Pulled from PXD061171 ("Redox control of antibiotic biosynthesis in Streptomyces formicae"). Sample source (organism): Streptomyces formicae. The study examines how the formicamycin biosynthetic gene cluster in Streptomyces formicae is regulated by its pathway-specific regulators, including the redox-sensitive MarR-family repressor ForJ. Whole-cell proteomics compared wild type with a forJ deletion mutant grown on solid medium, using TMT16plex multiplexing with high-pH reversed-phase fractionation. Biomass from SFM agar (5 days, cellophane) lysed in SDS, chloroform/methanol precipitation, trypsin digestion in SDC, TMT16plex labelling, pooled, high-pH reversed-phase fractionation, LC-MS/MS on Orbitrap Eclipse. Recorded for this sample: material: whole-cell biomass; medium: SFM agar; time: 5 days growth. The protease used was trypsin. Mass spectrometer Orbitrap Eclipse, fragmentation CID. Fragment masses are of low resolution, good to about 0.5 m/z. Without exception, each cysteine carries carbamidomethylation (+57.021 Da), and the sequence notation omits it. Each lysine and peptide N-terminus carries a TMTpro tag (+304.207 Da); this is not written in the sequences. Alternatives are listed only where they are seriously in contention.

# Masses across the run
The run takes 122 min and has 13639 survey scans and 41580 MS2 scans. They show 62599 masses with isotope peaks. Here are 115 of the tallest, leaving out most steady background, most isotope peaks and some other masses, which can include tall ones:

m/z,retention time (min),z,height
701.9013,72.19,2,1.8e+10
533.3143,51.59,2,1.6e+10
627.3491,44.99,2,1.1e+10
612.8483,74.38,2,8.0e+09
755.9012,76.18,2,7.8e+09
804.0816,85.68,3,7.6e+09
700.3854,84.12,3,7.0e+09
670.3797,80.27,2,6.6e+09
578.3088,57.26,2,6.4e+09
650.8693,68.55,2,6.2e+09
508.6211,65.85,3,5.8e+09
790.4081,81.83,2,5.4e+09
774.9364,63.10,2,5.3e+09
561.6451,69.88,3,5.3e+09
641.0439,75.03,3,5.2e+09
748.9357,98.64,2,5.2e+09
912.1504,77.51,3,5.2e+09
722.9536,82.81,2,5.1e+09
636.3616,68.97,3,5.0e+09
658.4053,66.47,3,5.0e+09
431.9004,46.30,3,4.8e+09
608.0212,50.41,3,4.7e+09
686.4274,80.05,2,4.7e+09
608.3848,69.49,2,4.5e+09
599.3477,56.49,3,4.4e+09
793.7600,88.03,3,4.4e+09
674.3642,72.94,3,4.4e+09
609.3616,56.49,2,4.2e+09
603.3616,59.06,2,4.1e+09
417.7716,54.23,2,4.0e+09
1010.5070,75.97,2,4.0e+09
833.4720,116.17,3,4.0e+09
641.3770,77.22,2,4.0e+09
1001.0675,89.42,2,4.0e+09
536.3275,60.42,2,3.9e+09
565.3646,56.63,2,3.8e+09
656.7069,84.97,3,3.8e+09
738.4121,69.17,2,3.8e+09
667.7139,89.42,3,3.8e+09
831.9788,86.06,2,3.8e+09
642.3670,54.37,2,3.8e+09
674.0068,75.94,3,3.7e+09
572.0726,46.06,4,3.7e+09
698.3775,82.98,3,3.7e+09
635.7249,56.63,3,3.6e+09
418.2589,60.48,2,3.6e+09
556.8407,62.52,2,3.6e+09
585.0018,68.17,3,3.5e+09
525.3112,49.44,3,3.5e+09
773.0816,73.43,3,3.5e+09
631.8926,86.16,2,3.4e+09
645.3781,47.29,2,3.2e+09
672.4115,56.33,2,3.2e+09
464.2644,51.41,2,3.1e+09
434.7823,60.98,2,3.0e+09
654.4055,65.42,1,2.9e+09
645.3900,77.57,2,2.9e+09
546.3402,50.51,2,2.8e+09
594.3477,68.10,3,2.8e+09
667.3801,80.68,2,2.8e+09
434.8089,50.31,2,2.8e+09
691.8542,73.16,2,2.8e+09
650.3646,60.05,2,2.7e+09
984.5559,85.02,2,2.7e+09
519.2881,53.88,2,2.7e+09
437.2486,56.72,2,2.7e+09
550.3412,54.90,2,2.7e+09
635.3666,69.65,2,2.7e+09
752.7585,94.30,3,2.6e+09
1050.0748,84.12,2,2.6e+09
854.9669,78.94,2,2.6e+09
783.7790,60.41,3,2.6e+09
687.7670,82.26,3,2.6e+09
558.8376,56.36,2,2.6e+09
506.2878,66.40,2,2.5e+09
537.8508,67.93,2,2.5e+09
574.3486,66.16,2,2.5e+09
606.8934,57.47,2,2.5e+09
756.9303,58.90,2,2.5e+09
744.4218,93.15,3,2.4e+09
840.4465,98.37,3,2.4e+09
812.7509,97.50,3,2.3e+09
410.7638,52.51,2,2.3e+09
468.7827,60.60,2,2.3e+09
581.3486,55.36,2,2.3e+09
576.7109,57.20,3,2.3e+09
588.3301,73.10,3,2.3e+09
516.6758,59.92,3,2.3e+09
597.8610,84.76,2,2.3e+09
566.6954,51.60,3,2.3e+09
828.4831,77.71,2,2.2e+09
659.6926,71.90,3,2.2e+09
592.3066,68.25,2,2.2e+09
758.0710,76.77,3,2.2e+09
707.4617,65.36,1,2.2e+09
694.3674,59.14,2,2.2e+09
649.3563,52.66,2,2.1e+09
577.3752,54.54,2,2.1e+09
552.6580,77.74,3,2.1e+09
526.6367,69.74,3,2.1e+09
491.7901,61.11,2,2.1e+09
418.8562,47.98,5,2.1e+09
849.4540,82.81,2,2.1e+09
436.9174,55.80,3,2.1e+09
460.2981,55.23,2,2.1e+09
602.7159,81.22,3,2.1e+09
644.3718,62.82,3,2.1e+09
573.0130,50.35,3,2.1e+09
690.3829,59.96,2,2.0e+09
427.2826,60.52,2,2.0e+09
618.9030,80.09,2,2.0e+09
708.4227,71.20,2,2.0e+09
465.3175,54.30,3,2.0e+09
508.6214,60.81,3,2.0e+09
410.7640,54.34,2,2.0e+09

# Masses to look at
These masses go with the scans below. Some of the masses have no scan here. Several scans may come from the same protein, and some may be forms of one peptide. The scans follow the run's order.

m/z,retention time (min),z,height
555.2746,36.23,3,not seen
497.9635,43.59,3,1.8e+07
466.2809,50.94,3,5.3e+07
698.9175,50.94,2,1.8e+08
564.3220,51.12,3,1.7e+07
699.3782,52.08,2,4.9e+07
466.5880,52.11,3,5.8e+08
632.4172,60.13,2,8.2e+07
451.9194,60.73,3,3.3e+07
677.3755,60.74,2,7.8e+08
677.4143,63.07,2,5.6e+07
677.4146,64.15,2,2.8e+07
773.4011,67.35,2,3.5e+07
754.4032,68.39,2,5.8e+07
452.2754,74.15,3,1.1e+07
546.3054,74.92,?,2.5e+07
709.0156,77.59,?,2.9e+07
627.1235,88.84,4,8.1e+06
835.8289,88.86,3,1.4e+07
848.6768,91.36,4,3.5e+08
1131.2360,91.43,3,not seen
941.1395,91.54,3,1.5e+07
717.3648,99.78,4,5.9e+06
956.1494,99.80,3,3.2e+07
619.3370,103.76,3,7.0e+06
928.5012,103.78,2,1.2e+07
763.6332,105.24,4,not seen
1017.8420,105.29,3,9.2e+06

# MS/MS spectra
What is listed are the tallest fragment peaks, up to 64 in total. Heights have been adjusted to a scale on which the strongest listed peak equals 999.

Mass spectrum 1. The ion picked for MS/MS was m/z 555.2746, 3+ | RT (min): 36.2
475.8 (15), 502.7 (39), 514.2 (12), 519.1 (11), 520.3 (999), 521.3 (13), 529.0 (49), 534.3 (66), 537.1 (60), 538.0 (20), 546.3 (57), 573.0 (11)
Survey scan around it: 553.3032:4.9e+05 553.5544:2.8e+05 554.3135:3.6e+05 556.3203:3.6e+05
Putative peptide: unidentified

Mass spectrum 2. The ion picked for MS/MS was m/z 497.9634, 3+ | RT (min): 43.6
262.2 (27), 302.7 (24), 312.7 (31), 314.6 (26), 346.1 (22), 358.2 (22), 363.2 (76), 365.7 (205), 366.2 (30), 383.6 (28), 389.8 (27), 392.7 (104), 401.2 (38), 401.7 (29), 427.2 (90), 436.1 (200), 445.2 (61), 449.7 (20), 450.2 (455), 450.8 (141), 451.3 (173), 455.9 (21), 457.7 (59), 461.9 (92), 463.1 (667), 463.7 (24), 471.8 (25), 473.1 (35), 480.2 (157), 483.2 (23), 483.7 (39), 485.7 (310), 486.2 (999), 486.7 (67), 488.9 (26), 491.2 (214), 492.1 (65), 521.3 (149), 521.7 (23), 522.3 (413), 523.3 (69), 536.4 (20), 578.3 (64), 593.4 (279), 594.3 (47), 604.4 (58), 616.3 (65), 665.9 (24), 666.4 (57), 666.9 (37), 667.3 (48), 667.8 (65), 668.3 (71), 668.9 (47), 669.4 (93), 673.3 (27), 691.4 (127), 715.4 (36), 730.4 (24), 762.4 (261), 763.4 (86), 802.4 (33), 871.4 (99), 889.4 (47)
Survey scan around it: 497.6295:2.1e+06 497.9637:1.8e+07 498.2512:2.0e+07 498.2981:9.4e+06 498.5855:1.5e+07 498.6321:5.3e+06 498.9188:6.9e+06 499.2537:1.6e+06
Putative peptide: GSEIAHAAK (prob. 0.99)
Protein: Alpha-mannosidase (KY5_7387, A0A291QLT5)
Fragment annotation:
365.7: y(4)++
401.2: y(5)++
450.2: b(6)++
451.3: y(1)
457.7: y(6)++
486.2: b(7)++
521.3: b(8)++
522.3: y(2)
523.3: y(2) M+1
578.3: b(3)
593.4: y(3)
594.3: y(3) M+1
691.4: b(4)
730.4: y(4)
762.4: b(5)
763.4: b(5) M+1

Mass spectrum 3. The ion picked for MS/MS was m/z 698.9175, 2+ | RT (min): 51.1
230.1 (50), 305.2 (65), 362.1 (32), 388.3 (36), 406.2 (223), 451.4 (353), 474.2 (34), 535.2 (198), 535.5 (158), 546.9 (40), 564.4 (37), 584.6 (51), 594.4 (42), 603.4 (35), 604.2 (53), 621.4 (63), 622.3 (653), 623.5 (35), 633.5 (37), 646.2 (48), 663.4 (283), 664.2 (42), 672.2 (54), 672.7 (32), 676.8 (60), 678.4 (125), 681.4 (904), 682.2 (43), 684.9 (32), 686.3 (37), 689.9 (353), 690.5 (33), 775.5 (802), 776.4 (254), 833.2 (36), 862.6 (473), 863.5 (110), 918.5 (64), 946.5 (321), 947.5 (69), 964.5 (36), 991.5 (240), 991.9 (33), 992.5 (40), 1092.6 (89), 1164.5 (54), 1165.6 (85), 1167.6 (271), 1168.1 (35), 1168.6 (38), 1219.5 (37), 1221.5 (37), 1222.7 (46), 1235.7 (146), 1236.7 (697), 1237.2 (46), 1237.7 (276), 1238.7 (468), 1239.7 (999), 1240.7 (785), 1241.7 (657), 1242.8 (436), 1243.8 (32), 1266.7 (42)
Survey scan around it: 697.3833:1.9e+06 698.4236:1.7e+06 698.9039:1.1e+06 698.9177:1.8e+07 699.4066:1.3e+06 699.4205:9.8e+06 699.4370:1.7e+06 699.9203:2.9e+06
Putative peptide: TESPGGLK (prob. 0.99)
Protein: Cytochrome bc1 complex cytochrome c subunit (KY5_2135c, A0A291Q6P0)
Fragment annotation:
388.3: y(5)++
406.2: b(1)
451.4: y(1)
535.2: b(2)
564.4: y(2)
594.4: a(3)
603.4: y(3)-H2O
604.2: b(3)-H2O
621.4: y(3)
622.3: b(3)
623.5: b(3) M+1
678.4: y(4)
689.9: precursor-H2O++
775.5: y(5)
862.6: y(6)
863.5: y(6) M+1
918.5: a(7)
946.5: b(7)
947.5: b(7) M+1
991.5: y(7)

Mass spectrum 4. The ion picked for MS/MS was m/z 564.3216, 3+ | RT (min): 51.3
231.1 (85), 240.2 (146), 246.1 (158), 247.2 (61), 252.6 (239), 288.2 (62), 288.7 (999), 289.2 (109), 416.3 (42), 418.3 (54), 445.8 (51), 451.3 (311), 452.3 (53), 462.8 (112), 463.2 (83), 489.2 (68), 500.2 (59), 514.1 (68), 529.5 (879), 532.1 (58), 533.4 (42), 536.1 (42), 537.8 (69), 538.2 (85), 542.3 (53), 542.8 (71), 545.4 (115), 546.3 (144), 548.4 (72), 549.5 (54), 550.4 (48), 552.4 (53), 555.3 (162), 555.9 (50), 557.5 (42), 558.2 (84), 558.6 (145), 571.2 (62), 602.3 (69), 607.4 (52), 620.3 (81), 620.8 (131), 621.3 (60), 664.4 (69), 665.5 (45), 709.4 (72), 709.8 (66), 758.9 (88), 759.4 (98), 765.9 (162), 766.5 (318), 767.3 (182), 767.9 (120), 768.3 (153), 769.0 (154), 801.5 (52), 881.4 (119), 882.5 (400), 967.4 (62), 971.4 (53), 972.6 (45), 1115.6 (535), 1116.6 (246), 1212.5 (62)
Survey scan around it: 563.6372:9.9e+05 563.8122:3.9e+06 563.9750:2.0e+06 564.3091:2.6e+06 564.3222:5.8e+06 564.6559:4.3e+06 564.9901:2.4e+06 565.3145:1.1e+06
Putative peptide: RDSINAQLTNVR (prob. 0.99)
Protein: Cellulose-binding protein (J4032_07335, A0ABY3WIB8)
Fragment annotation:
231.1: b(1)++
288.7: b(2)++
445.8: b(5)++
489.2: y(4)
545.4: b(7)++
548.4: a(2)
558.2: y(10)++ or b(2)-H2O
602.3: y(5)
709.4: b(10)++
758.9: b(11)++
801.5: y(7)
1115.6: y(10)
1116.6: y(10) M+1

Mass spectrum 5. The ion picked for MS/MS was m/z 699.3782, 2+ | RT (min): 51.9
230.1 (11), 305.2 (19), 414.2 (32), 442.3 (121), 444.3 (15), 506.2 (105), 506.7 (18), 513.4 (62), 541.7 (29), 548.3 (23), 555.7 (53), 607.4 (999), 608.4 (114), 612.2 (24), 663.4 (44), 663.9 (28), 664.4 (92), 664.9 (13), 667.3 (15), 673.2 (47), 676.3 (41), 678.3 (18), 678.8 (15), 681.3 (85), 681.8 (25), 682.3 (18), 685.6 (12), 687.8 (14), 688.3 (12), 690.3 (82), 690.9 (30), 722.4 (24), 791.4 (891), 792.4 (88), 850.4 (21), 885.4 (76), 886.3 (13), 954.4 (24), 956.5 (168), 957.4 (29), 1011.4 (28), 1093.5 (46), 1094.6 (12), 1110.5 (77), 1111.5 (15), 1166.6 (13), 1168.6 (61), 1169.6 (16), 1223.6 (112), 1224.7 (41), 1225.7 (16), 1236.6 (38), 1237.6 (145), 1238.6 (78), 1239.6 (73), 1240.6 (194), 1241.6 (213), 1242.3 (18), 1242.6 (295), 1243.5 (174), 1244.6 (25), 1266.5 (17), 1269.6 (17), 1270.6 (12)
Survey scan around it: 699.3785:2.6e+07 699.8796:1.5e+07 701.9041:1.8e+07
Putative peptide: HAYDYGVIR (prob. 0.99)
Protein: Ribosome hibernation promoting factor (raiA, A0ABY3WUY7)
Fragment annotation:
414.2: a(1)
442.3: b(1)
506.2: b(6)++
513.4: b(2)
607.4: y(5)
608.4: y(5) M+1
676.3: b(3)
690.3: precursor-H2O++
722.4: y(6)
791.4: b(4)
792.4: b(4) M+1
885.4: y(7)
886.3: y(7) M+1
954.4: b(5)
956.5: y(8)
957.4: y(8) M+1
1011.4: b(6)
1093.5: b(7)-NH3
1094.6: b(7)-NH3 M+1
1110.5: b(7)
1111.5: b(7) M+1
1223.6: b(8)
1224.7: b(8) M+1

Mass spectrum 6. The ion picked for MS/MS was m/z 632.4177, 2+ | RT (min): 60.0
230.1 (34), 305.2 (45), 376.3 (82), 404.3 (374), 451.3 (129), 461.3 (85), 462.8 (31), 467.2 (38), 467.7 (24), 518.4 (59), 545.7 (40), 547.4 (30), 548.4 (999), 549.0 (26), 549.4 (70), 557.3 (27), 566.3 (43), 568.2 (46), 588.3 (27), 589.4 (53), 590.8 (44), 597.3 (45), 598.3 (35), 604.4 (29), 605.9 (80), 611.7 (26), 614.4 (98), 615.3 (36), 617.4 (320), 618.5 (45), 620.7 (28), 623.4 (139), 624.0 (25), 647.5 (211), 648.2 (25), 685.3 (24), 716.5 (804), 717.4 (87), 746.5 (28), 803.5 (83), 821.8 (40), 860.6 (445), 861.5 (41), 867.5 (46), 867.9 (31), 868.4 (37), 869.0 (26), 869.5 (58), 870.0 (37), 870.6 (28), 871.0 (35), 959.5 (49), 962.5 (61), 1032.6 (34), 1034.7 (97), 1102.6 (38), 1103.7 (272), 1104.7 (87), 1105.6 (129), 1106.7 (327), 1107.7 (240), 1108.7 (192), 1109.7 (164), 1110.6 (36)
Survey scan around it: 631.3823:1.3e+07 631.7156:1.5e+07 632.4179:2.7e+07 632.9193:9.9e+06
Putative peptide: VGGVVPK (prob. 0.99)
Protein: Leucine--tRNA ligase (leuS, A0A291Q861)
Fragment annotation:
376.3: a(1)
404.3: b(1)
451.3: y(1)
461.3: b(2)
518.4: b(3)
548.4: y(2)
589.4: a(4)
617.4: b(4)
618.5: b(4) M+1
623.4: precursor-H2O++
647.5: y(3)
716.5: b(5)
717.4: b(5) M+1
746.5: y(4)
803.5: y(5)
860.6: y(6)
861.5: y(6) M+1

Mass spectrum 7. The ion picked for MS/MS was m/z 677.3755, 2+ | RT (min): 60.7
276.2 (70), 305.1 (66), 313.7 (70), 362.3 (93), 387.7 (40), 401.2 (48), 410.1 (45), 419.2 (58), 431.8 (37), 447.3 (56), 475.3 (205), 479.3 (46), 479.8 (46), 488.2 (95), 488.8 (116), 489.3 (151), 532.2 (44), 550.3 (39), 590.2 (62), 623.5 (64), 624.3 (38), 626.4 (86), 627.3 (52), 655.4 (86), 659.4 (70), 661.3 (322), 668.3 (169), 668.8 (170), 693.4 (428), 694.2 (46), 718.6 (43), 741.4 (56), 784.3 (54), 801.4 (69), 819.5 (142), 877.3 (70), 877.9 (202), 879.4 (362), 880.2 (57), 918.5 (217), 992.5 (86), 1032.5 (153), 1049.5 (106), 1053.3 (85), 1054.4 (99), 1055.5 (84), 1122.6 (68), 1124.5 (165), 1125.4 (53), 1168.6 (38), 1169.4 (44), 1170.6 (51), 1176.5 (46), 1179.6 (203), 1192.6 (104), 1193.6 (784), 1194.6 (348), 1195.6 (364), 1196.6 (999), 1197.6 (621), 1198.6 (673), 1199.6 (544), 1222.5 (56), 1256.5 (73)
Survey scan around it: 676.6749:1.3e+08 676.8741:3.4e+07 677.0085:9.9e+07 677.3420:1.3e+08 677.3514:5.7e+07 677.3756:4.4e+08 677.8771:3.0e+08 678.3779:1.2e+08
Putative peptide: GIGEGTVNFR (prob. 0.99)
Protein: Leucine--tRNA ligase (leuS, A0A291Q861)
Fragment annotation:
305.1: y(2)-NH3
362.3: b(1)
419.2: y(3)-NH3
447.3: a(2)
475.3: b(2)
532.2: b(3)
661.3: b(4)
668.3: precursor-H2O++
693.4: y(6)
694.2: y(6) M+1
801.4: b(6)-H2O
819.5: b(6)
879.4: y(8)
880.2: y(8) M+1
918.5: b(7)
992.5: y(9)
1032.5: b(8)
1179.6: b(9)

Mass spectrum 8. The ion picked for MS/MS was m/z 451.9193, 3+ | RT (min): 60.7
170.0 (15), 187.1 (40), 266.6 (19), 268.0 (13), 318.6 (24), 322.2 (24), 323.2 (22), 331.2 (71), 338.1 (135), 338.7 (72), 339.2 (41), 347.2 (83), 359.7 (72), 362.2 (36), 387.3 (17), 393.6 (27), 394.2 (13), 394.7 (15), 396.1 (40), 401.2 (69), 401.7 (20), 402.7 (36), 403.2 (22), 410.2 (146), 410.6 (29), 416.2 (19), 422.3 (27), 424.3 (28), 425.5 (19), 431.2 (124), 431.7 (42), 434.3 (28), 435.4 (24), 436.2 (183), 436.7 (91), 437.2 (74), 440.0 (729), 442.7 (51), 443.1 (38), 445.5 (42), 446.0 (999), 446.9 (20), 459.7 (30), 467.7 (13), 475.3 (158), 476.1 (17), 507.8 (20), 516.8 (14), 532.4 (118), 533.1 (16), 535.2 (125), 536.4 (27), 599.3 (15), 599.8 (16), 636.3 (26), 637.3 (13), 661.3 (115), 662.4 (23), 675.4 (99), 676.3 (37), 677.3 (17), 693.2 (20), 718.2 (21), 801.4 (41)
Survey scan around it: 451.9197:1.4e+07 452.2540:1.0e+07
Same neutral mass as scan 7, at another charge and at about the same time. Shared peaks include that scan's b(1), b(2), b(3) and b(4).
Putative peptide: GIGEGTVNFR (prob. 0.99)
Protein: Leucine--tRNA ligase (leuS, A0A291Q861)
Fragment annotation:
322.2: y(2)
338.1: y(6)-H2O++
347.2: y(6)++
359.7: b(5)++
362.2: b(1)
410.2: b(6)++
431.2: y(8)-H2O++
436.2: y(3)
440.0: y(8)++
446.0: precursor-H2O+++
459.7: b(7)++
475.3: b(2)
476.1: b(2) M+1
532.4: b(3)
535.2: y(4)
536.4: y(4) M+1
636.3: y(5)
637.3: y(5) M+1
661.3: b(4)
662.4: b(4) M+1
675.4: y(6)-H2O
801.4: b(6)-H2O

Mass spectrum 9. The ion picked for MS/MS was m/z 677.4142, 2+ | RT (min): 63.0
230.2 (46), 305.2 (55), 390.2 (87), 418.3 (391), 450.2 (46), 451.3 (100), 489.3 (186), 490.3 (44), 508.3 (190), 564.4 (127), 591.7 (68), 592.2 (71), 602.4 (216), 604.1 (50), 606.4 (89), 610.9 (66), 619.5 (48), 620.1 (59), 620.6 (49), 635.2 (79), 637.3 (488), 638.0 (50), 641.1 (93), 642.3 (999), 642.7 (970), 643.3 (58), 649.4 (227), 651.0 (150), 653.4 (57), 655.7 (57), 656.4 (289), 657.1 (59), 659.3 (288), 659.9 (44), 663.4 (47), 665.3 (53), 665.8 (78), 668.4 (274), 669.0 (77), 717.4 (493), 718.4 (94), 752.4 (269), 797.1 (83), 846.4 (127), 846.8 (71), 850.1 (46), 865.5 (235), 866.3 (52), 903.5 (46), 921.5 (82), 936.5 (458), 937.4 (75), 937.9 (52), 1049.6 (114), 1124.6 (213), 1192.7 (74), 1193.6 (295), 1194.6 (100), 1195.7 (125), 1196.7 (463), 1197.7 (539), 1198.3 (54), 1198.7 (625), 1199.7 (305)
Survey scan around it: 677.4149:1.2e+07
Putative peptide: LAIDEGK (prob. 0.99)
Protein: Cytochrome bc1 complex cytochrome c subunit (KY5_2135c, A0A291Q6P0)
Fragment annotation:
390.2: a(1)
418.3: b(1)
451.3: y(1)
489.3: b(2)
508.3: y(2)
602.4: b(3)
637.3: y(3)
668.4: precursor-H2O++
717.4: b(4)
718.4: b(4) M+1
752.4: y(4)
846.4: b(5)
865.5: y(5)
866.3: y(5) M+1
903.5: b(6)
936.5: y(6)
937.4: y(6) M+1

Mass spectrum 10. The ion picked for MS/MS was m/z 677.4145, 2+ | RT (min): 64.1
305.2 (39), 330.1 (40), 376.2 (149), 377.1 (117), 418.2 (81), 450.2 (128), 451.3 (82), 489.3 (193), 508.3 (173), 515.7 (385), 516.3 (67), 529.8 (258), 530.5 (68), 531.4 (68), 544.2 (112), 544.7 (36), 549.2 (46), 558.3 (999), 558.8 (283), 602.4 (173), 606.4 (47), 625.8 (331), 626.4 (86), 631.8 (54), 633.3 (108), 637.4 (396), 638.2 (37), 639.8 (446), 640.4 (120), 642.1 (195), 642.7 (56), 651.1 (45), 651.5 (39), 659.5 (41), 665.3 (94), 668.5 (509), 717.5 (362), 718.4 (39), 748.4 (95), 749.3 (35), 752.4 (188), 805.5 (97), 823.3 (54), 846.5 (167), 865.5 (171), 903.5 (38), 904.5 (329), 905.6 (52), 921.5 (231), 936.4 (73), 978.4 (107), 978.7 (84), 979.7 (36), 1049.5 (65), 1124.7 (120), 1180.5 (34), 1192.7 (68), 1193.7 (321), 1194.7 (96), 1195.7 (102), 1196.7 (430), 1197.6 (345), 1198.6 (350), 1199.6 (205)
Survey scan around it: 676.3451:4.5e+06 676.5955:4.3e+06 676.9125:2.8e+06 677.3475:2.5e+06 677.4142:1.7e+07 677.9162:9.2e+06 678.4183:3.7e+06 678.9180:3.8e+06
The same precursor as scan 9. Recurring here: that scan's b(5), b(6), y(1), y(2), y(3), y(4), y(5) and y(6).
Putative peptide: LAIDEGK (prob. 0.99)
Protein: Cytochrome bc1 complex cytochrome c subunit (KY5_2135c, A0A291Q6P0)
Fragment annotation:
418.2: b(1)
451.3: y(1)
489.3: b(2)
508.3: y(2)
602.4: b(3)
637.4: y(3)
638.2: y(3) M+1
668.5: precursor-H2O++
717.5: b(4)
718.4: b(4) M+1
752.4: y(4)
846.5: b(5)
865.5: y(5)
903.5: b(6)
936.4: y(6)

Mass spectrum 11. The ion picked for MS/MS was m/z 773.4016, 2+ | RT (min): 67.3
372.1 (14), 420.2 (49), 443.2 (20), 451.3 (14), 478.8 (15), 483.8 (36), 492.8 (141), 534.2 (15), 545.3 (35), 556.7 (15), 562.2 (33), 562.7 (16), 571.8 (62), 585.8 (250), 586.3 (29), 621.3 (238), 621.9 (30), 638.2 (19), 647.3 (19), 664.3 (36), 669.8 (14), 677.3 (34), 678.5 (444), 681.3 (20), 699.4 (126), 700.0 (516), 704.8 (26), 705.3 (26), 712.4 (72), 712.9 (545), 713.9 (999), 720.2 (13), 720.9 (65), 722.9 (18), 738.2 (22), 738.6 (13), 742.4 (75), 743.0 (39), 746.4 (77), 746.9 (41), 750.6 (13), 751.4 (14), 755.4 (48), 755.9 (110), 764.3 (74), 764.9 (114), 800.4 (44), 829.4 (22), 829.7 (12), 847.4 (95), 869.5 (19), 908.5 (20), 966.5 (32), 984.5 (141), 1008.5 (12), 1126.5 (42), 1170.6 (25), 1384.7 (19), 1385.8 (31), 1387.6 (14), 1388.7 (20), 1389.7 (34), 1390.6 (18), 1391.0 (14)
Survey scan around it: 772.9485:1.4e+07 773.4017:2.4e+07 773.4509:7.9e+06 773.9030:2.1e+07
Putative peptide: DGGLVTHWANAT (prob. 0.99)
Protein: Acyl-CoA:diacylglycerol acyltransferase (KY5_0218c, A0A291Q153)
Fragment annotation:
420.2: b(1)
492.8: b(7)++
545.3: y(5)-NH3
562.2: y(5)
585.8: b(8)++
621.3: b(9)++
678.5: b(10)++
681.3: y(6)-H2O
699.4: y(6)
713.9: b(11)++
746.4: b(5)
764.3: precursor-H2O++
800.4: y(7)
829.4: b(6)-H2O
847.4: b(6)
966.5: b(7)-H2O
984.5: b(7)
1126.5: y(11)
1170.6: b(8)

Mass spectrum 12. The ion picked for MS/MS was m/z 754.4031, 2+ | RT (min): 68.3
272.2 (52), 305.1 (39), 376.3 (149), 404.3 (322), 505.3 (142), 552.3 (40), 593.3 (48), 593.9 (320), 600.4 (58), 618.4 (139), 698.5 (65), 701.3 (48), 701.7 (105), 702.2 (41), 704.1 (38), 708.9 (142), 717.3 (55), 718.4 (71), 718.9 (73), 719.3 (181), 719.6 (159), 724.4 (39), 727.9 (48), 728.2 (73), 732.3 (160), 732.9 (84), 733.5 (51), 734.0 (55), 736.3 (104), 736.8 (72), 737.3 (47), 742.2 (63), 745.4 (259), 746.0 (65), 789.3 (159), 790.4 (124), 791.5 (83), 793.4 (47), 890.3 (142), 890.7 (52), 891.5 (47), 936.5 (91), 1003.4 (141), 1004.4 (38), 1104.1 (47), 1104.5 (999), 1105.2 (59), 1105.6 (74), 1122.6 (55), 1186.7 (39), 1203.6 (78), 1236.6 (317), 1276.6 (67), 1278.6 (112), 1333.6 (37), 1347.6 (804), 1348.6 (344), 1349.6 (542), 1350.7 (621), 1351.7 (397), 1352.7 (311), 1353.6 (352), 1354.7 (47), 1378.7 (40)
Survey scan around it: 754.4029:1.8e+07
Putative peptide: VTITGCWNPR (prob. 0.99)
Protein: Geranyl diphosphate 2-C-methyltransferase (KY5_0685, A0A291Q2F3)
Fragment annotation:
272.2: y(2)
376.3: a(1)
404.3: b(1)
505.3: b(2)
600.4: b(3)-H2O
618.4: b(3)
719.3: b(4)
732.3: y(5)
745.4: precursor-H2O++
789.3: y(6)
890.3: y(7)
936.5: b(6)
1003.4: y(8)
1004.4: y(8) M+1
1104.5: y(9)
1122.6: b(7)
1236.6: b(8)
1333.6: b(9)

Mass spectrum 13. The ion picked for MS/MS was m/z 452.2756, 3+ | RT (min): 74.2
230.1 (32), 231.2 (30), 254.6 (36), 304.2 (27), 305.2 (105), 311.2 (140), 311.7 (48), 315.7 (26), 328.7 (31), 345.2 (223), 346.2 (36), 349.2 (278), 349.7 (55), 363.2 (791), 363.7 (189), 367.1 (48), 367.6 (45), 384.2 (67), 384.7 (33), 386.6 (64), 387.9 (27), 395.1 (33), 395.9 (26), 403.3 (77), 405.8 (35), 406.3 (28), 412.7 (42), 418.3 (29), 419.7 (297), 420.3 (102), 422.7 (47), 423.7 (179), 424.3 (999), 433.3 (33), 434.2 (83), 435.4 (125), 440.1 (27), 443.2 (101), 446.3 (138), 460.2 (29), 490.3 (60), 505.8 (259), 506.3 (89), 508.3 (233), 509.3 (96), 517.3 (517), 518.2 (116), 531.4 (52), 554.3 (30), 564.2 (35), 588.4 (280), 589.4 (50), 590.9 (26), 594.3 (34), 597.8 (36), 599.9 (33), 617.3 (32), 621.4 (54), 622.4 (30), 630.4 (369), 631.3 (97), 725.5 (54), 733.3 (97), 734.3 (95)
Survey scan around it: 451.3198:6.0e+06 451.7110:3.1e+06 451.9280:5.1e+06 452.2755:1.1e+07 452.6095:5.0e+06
Putative peptide: LLGHLGDIGR (prob. 0.99)
Protein: Geranyl diphosphate 2-C-methyltransferase (KY5_0685, A0A291Q2F3)
Fragment annotation:
345.2: y(3)
363.2: b(4)++
418.3: b(1)
419.7: b(5)++
443.2: y(4)-NH3
446.3: precursor-H2O+++
505.8: b(7)++
517.3: y(5)
518.2: y(5) M+1
531.4: b(2)
588.4: b(3)
589.4: b(3) M+1
630.4: y(6)
631.3: y(6) M+1
725.5: b(4)

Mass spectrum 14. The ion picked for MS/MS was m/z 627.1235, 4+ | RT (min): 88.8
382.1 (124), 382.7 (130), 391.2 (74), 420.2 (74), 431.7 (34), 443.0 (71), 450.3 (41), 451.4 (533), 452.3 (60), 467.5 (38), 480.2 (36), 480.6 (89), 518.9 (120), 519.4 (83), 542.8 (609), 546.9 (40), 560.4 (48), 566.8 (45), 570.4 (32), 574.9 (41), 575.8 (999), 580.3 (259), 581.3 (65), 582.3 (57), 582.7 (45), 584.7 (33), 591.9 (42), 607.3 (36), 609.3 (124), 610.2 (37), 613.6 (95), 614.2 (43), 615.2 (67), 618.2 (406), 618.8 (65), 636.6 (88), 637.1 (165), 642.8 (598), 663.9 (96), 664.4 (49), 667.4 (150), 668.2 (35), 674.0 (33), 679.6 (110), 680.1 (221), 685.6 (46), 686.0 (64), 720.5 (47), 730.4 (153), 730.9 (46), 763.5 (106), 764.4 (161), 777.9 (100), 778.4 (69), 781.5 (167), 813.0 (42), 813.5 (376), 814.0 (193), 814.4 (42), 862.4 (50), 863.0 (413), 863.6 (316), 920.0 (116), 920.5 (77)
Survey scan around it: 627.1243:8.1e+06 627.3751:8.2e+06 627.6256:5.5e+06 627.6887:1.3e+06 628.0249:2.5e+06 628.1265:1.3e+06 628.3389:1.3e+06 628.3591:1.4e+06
Putative peptide: KEIIAYLDAVNSEK (prob. 0.99)
Protein: Cytochrome bc1 complex cytochrome c subunit (KY5_2135c, A0A291Q6P0)
Fragment annotation:
451.4: y(1)
452.3: y(1) M+1
580.3: y(2)
581.3: y(2) M+1
667.4: y(3)
668.2: y(3) M+1
720.5: b(7)++
764.4: y(4)-NH3 or y(11)++
777.9: b(8)++
781.5: y(4)
813.5: b(9)++
863.0: b(10)++
920.0: b(11)++

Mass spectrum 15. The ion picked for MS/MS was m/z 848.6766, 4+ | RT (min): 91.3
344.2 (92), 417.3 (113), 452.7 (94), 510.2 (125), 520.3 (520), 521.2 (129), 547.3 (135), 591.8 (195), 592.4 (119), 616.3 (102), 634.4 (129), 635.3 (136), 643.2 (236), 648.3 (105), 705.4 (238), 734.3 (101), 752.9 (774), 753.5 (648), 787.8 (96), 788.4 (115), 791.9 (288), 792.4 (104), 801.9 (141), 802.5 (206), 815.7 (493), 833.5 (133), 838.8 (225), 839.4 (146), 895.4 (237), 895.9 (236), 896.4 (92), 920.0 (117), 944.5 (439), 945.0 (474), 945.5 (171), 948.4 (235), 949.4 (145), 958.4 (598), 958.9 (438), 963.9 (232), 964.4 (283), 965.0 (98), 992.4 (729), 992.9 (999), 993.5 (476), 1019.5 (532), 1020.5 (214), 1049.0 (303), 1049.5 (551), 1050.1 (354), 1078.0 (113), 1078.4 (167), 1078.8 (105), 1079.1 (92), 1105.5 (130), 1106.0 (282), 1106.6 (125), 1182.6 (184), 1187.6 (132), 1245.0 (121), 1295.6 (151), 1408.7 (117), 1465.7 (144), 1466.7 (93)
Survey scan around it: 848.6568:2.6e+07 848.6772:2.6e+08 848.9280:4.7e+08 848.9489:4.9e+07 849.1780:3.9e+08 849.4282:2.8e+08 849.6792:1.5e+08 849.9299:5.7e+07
Putative peptide: LESAQADYLLGHLGDIGRDDTLVDAGCGR (prob. 0.99)
Protein: Geranyl diphosphate 2-C-methyltransferase (KY5_0685, A0A291Q2F3)
Fragment annotation:
520.3: y(5)
521.2: y(5) M+1
547.3: b(2)
616.3: b(3)-H2O
634.4: b(3)
635.3: y(6)
643.2: y(18)+++
705.4: b(4)
734.3: y(7)
752.9: y(14)++
791.9: y(22)+++
815.7: b(20)+++
833.5: b(5)
838.8: y(16)++
895.4: y(17)++
945.0: b(15)++
948.4: y(9)
949.4: y(9) M+1
958.4: b(24)+++
964.4: y(18)++
992.9: y(19)++
1019.5: b(7)
1020.5: b(7) M+1
1049.5: y(20)++
1106.0: y(21)++
1182.6: b(8)
1187.6: y(22)++
1245.0: y(23)++
1295.6: b(9)
1408.7: b(10)
1465.7: b(11)
1466.7: b(11) M+1

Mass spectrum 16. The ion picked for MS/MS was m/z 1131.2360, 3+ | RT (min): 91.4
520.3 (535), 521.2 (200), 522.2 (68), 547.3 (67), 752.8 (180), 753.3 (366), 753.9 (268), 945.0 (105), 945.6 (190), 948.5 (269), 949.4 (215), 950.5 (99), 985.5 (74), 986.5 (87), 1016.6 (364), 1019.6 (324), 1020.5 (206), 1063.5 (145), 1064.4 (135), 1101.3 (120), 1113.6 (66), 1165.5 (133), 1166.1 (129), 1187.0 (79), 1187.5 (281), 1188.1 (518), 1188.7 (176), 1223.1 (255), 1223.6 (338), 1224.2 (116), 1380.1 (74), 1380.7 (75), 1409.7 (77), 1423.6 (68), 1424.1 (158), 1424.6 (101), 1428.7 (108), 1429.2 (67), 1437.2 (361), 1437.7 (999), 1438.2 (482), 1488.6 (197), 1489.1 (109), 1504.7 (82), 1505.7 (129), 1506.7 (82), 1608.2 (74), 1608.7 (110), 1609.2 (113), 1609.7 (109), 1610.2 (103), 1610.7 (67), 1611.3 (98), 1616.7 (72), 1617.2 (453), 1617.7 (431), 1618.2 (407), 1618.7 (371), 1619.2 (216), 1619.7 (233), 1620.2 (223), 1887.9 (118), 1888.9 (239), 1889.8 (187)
The same neutral mass as scan 15, in a different charge state and at about the same time. Recurring here: that scan's b(2), b(7), b(15)++, y(5), y(9), y(14)++ and y(22)++.
Putative peptide: LESAQADYLLGHLGDIGRDDTLVDAGCGR (prob. 0.90)
Protein: Geranyl diphosphate 2-C-methyltransferase (KY5_0685, A0A291Q2F3)
Fragment annotation:
520.3: y(5)
521.2: y(5) M+1
547.3: b(2)
753.3: y(14)++
945.0: b(15)++
948.5: y(9)
1019.6: b(7)
1020.5: b(7) M+1
1063.5: y(10)
1165.5: b(8)-NH3 or b(19)++
1187.5: y(22)++
1223.1: b(20)++
1380.1: y(26)++
1423.6: y(27)++
1437.2: b(24)++
1504.7: y(14)
1609.2: b(28)++
1887.9: b(15)

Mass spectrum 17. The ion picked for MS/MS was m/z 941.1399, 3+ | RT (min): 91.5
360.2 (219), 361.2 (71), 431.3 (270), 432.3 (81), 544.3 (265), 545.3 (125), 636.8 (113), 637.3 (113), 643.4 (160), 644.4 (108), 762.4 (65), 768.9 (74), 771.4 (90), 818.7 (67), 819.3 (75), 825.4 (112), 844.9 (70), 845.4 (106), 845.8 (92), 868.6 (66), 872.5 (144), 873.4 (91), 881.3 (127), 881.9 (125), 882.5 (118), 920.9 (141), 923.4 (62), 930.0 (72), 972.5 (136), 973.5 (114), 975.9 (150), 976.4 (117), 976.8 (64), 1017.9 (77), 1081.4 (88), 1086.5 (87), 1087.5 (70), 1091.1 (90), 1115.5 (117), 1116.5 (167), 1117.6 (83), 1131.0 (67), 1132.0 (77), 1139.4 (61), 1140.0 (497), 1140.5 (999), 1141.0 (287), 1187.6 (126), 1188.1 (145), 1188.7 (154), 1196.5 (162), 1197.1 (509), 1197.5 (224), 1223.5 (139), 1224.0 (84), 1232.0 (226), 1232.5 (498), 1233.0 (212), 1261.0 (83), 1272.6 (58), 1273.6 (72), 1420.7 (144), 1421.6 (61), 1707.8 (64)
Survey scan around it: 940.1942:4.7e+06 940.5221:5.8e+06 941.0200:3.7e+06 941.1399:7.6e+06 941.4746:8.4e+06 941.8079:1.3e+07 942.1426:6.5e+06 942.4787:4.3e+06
Putative peptide: GTSPDPINWFDTANETQVLAGQR (prob. 0.90)
Protein: Acyl-CoA:diacylglycerol acyltransferase (KY5_0218c, A0A291Q153)
Fragment annotation:
360.2: y(3)
361.2: y(3) M+1
431.3: y(4)
432.3: y(4) M+1
544.3: y(5)
545.3: y(5) M+1
636.8: b(9)++
643.4: y(6)
762.4: b(5)
771.4: y(7)
818.7: b(12)++
844.9: b(13)-H2O++
868.6: y(15)++
872.5: y(8)
873.4: y(8) M+1
972.5: b(7)
975.9: b(15)++
1086.5: b(8)
1087.5: b(8) M+1
1115.5: y(10)
1140.0: b(18)++
1196.5: b(19)++
1232.0: b(20)++
1272.6: b(9)

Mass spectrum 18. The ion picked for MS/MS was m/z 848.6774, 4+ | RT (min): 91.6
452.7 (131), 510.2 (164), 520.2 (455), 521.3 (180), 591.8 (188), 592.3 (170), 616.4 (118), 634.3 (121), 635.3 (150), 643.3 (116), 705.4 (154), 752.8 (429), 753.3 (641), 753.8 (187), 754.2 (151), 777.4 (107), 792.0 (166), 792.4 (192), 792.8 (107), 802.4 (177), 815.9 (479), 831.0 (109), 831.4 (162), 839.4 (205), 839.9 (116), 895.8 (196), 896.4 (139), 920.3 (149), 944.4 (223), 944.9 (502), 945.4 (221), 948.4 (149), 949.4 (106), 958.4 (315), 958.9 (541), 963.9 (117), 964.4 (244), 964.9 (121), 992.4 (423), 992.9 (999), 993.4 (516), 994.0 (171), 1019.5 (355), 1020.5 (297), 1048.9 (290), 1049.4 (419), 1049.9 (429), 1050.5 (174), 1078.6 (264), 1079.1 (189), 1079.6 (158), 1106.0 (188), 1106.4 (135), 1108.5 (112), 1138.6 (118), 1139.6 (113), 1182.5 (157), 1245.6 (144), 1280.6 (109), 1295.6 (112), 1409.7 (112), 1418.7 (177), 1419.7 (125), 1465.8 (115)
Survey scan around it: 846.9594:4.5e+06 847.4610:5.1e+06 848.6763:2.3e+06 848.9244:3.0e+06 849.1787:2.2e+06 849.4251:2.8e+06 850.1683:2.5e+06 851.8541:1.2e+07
Same precursor as scan 15 and at about the same time. Shared peaks include that scan's y(14)++, y(17)++, y(18)++, y(18)+++, y(19)++, y(20)++, y(21)++ and y(22)+++.
Putative peptide: LESAQADYLLGHLGDIGRDDTLVDAGCGR (prob. 0.99)
Protein: Geranyl diphosphate 2-C-methyltransferase (KY5_0685, A0A291Q2F3)
Fragment annotation:
520.2: y(5)
521.3: y(5) M+1
616.4: b(3)-H2O
634.3: b(3)
635.3: y(6)
643.3: y(18)+++
705.4: b(4)
753.3: y(14)++
777.4: b(19)+++
792.0: y(22)+++
815.9: b(20)+++
839.4: y(16)++
895.8: y(17)++
920.3: y(26)+++ or b(23)+++
944.9: b(15)++
948.4: y(9)
949.4: y(9) M+1
958.4: b(24)+++
964.4: y(18)++
992.9: y(19)++
1019.5: b(7)
1049.4: y(20)++
1106.0: y(21)++
1182.5: b(8)
1280.6: y(24)++
1295.6: b(9)
1465.8: b(11)

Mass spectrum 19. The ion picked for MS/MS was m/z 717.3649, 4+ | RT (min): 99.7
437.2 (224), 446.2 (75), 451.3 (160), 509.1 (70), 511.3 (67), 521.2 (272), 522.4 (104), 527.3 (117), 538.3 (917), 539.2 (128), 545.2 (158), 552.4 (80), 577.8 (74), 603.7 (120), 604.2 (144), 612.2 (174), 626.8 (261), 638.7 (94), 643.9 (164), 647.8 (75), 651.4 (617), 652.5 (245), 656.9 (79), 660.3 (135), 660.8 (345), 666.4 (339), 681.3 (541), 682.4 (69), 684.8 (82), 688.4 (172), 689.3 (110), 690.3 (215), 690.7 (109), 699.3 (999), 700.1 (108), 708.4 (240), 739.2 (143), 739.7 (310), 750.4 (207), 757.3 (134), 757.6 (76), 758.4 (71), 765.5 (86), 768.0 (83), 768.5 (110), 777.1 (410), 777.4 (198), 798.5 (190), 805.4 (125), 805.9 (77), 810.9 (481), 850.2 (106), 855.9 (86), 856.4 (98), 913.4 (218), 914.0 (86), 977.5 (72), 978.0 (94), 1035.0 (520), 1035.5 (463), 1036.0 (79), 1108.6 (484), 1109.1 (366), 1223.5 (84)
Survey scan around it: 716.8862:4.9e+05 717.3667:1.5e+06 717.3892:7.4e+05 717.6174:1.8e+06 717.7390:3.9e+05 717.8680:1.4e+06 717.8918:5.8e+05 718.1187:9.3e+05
Putative peptide: TYPVLYLFHGGGTDQDFITFDR (prob. 0.99)
Protein: Acyl-CoA:diacylglycerol acyltransferase (KY5_0218c, A0A291Q153)
Fragment annotation:
437.2: y(3)
521.2: y(4)-NH3 or y(8)++
538.3: y(4)
539.2: y(4) M+1
651.4: y(5)
652.5: y(5) M+1
666.4: b(3)
765.5: b(4)
768.0: b(11)-H2O++
777.1: b(11)++
798.5: y(6)
805.4: b(12)++
855.9: b(13)++
977.5: b(15)++
1035.0: b(16)++
1108.6: b(17)++

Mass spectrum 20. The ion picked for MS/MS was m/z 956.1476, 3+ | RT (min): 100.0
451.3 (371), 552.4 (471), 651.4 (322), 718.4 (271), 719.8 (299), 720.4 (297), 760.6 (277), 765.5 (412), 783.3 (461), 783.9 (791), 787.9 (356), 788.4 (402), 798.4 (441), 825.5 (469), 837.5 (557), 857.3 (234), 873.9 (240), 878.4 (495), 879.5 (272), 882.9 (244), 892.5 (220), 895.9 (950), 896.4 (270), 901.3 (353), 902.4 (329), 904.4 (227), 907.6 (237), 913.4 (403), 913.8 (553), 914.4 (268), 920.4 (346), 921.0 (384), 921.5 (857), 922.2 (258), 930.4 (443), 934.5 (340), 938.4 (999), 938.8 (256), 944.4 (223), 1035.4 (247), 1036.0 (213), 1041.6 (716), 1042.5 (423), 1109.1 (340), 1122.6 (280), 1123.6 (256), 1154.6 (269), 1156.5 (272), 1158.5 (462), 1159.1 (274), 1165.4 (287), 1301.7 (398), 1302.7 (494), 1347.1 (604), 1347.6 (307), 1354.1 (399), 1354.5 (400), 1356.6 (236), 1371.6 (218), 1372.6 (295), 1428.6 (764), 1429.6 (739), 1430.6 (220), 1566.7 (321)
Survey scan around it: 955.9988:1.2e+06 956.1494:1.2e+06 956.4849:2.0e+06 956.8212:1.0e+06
The same neutral mass as scan 19, in a different charge state and at about the same time. Recurring here: that scan's b(4), b(16)++, y(5) and y(6).
Putative peptide: TYPVLYLFHGGGTDQDFITFDR (prob. 0.99)
Protein: Acyl-CoA:diacylglycerol acyltransferase (KY5_0218c, A0A291Q153)
Fragment annotation:
651.4: y(5)
719.8: b(9)++
765.5: b(4)
783.3: y(14)++
798.4: y(6)
857.3: y(15)++
878.4: b(5)
879.5: b(5) M+1
896.4: y(7)-NH3
904.4: y(16)-H2O++ or b(14)-H2O++
913.4: y(7) or y(16)++
1035.4: b(16)++
1041.6: y(8) or b(6)
1154.6: b(7)
1156.5: y(9)
1165.4: b(18)++
1301.7: b(8)
1347.1: b(21)++
1371.6: y(12)
1428.6: y(13)
1429.6: y(13) M+1

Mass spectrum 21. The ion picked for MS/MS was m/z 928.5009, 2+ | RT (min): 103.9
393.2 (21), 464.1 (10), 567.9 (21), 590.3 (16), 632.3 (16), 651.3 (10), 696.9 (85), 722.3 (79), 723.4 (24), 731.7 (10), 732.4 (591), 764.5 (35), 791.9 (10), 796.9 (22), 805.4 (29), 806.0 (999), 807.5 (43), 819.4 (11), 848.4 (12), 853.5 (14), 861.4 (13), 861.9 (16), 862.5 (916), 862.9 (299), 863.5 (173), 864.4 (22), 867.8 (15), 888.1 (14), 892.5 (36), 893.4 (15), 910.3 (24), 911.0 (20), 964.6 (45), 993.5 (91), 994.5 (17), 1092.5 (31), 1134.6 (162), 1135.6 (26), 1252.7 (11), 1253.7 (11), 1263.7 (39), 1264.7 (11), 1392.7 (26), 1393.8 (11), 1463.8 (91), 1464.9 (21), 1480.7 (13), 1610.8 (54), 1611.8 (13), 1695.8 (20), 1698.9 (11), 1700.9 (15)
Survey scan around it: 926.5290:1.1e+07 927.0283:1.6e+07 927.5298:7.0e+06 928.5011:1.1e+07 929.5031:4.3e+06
Putative peptide: ATSSLVTGIEEAFIN (prob. 0.99)
Protein: Geranyl diphosphate 2-C-methyltransferase (KY5_0685, A0A291Q2F3)
Fragment annotation:
393.2: y(3)
651.3: b(4)
722.3: y(6)
723.4: y(6) M+1
764.5: b(5)
863.5: b(6)
864.4: b(6) M+1
892.5: y(8)
893.4: y(8) M+1
964.6: b(7)
993.5: y(9)
994.5: y(9) M+1
1092.5: y(10)
1134.6: b(9)
1135.6: b(9) M+1
1263.7: b(10)
1264.7: b(10) M+1
1392.7: b(11)
1393.8: b(11) M+1
1463.8: b(12)
1464.9: b(12) M+1
1610.8: b(13)
1611.8: b(13) M+1

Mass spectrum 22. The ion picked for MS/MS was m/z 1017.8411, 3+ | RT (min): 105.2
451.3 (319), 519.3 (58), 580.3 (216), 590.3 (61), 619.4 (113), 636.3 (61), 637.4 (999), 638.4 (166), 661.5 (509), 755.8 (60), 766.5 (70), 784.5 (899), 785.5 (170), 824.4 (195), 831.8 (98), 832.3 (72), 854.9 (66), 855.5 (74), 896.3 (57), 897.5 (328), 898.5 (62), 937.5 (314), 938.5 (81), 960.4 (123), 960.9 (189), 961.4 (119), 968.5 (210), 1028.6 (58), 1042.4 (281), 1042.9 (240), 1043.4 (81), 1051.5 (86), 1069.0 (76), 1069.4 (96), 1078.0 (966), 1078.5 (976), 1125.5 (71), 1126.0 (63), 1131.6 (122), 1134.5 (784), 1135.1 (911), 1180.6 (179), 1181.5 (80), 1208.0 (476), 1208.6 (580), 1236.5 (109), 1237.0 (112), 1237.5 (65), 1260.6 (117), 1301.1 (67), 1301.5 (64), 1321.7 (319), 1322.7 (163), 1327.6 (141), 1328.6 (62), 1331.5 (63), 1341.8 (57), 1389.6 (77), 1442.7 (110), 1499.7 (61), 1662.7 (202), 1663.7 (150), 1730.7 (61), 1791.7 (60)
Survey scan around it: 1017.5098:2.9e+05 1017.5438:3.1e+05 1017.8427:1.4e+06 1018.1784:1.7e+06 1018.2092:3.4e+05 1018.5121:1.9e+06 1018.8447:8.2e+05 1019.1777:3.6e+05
Putative peptide: DVAAYLNEFDGYEEYALFGEK (prob. 0.99)
Protein: DNA-binding protein (KY5_3240, A0A291Q9M0)
Fragment annotation:
451.3: y(1)
519.3: b(2)
580.3: y(2)
590.3: b(3)
619.4: y(3)-H2O
637.4: y(3)
638.4: y(3) M+1
661.5: b(4)
766.5: y(4)-H2O
784.5: y(4)
785.5: y(4) M+1
824.4: b(5)
831.8: b(12)++
896.3: b(13)++
897.5: y(5)
898.5: y(5) M+1
937.5: b(6)
938.5: b(6) M+1
960.9: b(14)++
968.5: y(6)
1042.4: b(15)++
1051.5: b(7)
1069.0: b(16)-H2O++
1078.0: b(16)++
1125.5: b(17)-H2O++
1131.6: y(7)
1134.5: b(17)++
1180.6: b(8)
1181.5: b(8) M+1
1208.0: b(18)++
1237.0: b(19)++
1260.6: y(8)
1301.1: b(20)++
1327.6: b(9)
1328.6: b(9) M+1
1389.6: y(9)
1442.7: b(10)
1499.7: b(11)
1662.7: b(12)
1663.7: b(12) M+1
1791.7: b(13)

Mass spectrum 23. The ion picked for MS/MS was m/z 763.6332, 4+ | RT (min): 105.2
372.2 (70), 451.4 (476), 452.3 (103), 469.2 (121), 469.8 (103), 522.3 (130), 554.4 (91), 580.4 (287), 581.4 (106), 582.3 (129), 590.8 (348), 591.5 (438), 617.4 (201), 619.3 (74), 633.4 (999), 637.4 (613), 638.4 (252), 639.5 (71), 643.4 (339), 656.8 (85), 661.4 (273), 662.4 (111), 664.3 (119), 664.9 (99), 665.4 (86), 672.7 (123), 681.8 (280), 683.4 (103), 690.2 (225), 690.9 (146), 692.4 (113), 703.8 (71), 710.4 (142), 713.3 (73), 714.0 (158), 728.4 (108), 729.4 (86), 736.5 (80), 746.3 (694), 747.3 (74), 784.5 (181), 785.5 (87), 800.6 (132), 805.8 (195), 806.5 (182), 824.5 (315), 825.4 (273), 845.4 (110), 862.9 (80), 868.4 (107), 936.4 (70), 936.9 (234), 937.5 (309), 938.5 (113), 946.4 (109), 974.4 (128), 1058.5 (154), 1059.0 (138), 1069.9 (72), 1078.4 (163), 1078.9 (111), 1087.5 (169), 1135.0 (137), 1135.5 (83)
The same neutral mass as scan 22, in a different charge state and at about the same time. The peaks in common include scan 22's b(4), b(5), b(6), y(1), y(2), y(3) and y(4).
Putative peptide: DVAAYLNEFDGYEEYALFGEK (prob. 0.99)
Protein: DNA-binding protein (KY5_3240, A0A291Q9M0)
Fragment annotation:
451.4: y(1)
452.3: y(1) M+1
580.4: y(2)
581.4: y(2) M+1
590.8: b(8)++
619.3: y(3)-H2O
633.4: a(4)
637.4: y(3)
638.4: y(3) M+1
643.4: b(4)-H2O
661.4: b(4)
662.4: b(4) M+1
784.5: y(4)
785.5: y(4) M+1
824.5: b(5)
862.9: y(12)++
936.4: y(13)++
937.5: b(6)
938.5: b(6) M+1
1058.5: y(15)++

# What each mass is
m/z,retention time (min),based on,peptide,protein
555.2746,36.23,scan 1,not assigned,-
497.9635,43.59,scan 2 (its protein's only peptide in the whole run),GSEIAHAAK,Alpha-mannosidase (A0A291QLT5) (rests on one peptide)
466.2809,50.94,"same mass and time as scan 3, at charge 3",TESPGGLK,Cytochrome bc1 complex cytochrome c subunit (A0A291Q6P0)
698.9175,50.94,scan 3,TESPGGLK,Cytochrome bc1 complex cytochrome c subunit (A0A291Q6P0)
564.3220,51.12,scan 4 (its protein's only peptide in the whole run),RDSINAQLTNVR,Cellulose-binding protein (A0ABY3WIB8) (rests on one peptide)
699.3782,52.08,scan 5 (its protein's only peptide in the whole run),HAYDYGVIR,raiA (rests on one peptide)
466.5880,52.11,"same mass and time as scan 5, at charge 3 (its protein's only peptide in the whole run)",HAYDYGVIR,raiA (rests on one peptide)
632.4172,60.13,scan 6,VGGVVPK,leuS
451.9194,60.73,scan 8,GIGEGTVNFR,leuS
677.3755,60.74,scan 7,GIGEGTVNFR,leuS
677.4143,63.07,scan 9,LAIDEGK,Cytochrome bc1 complex cytochrome c subunit (A0A291Q6P0)
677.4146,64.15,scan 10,LAIDEGK,Cytochrome bc1 complex cytochrome c subunit (A0A291Q6P0)
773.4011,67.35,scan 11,DGGLVTHWANAT,Acyl-CoA:diacylglycerol acyltransferase (A0A291Q153)
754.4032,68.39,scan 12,VTITGCWNPR,Geranyl diphosphate 2-C-methyltransferase (A0A291Q2F3)
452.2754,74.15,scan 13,LLGHLGDIGR,Geranyl diphosphate 2-C-methyltransferase (A0A291Q2F3)
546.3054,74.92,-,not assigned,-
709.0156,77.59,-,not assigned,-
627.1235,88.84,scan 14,KEIIAYLDAVNSEK,Cytochrome bc1 complex cytochrome c subunit (A0A291Q6P0)
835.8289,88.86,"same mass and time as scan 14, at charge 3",KEIIAYLDAVNSEK,Cytochrome bc1 complex cytochrome c subunit (A0A291Q6P0)
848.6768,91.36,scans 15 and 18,LESAQADYLLGHLGDIGRDDTLVDAGCGR,Geranyl diphosphate 2-C-methyltransferase (A0A291Q2F3)
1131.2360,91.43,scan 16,LESAQADYLLGHLGDIGRDDTLVDAGCGR,Geranyl diphosphate 2-C-methyltransferase (A0A291Q2F3)
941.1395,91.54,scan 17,GTSPDPINWFDTANETQVLAGQR,Acyl-CoA:diacylglycerol acyltransferase (A0A291Q153)
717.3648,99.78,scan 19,TYPVLYLFHGGGTDQDFITFDR,Acyl-CoA:diacylglycerol acyltransferase (A0A291Q153)
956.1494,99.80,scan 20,TYPVLYLFHGGGTDQDFITFDR,Acyl-CoA:diacylglycerol acyltransferase (A0A291Q153)
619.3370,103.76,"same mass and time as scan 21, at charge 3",ATSSLVTGIEEAFIN,Geranyl diphosphate 2-C-methyltransferase (A0A291Q2F3)
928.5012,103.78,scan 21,ATSSLVTGIEEAFIN,Geranyl diphosphate 2-C-methyltransferase (A0A291Q2F3)
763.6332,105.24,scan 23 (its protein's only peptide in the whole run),DVAAYLNEFDGYEEYALFGEK,DNA-binding protein (A0A291Q9M0) (rests on one peptide)
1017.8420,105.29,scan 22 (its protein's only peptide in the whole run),DVAAYLNEFDGYEEYALFGEK,DNA-binding protein (A0A291Q9M0) (rests on one peptide)

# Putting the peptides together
- Scans 3, 9, 10 and 14: 3 peptides of Cytochrome bc1 complex cytochrome c subunit (KY5_2135c, A0A291Q6P0). These scans cover residues 47-53 and 210-231 of its 269 residues.
- Scans 6, 7 and 8: 2 peptides of Leucine--tRNA ligase (leuS, A0A291Q861). These scans cover residues 510-519 and 851-857 of its 966 residues.
- Scans 11, 17, 19 and 20: 3 peptides of Acyl-CoA:diacylglycerol acyltransferase (KY5_0218c, A0A291Q153). These scans cover residues 87-108, 209-220 and 263-285 of its 328 residues.
- Scans 12, 13, 15, 16, 18 and 21: 4 peptides of Geranyl diphosphate 2-C-methyltransferase (KY5_0685, A0A291Q2F3). These scans cover residues 85-113, 203-212 and 266-280 of its 297 residues.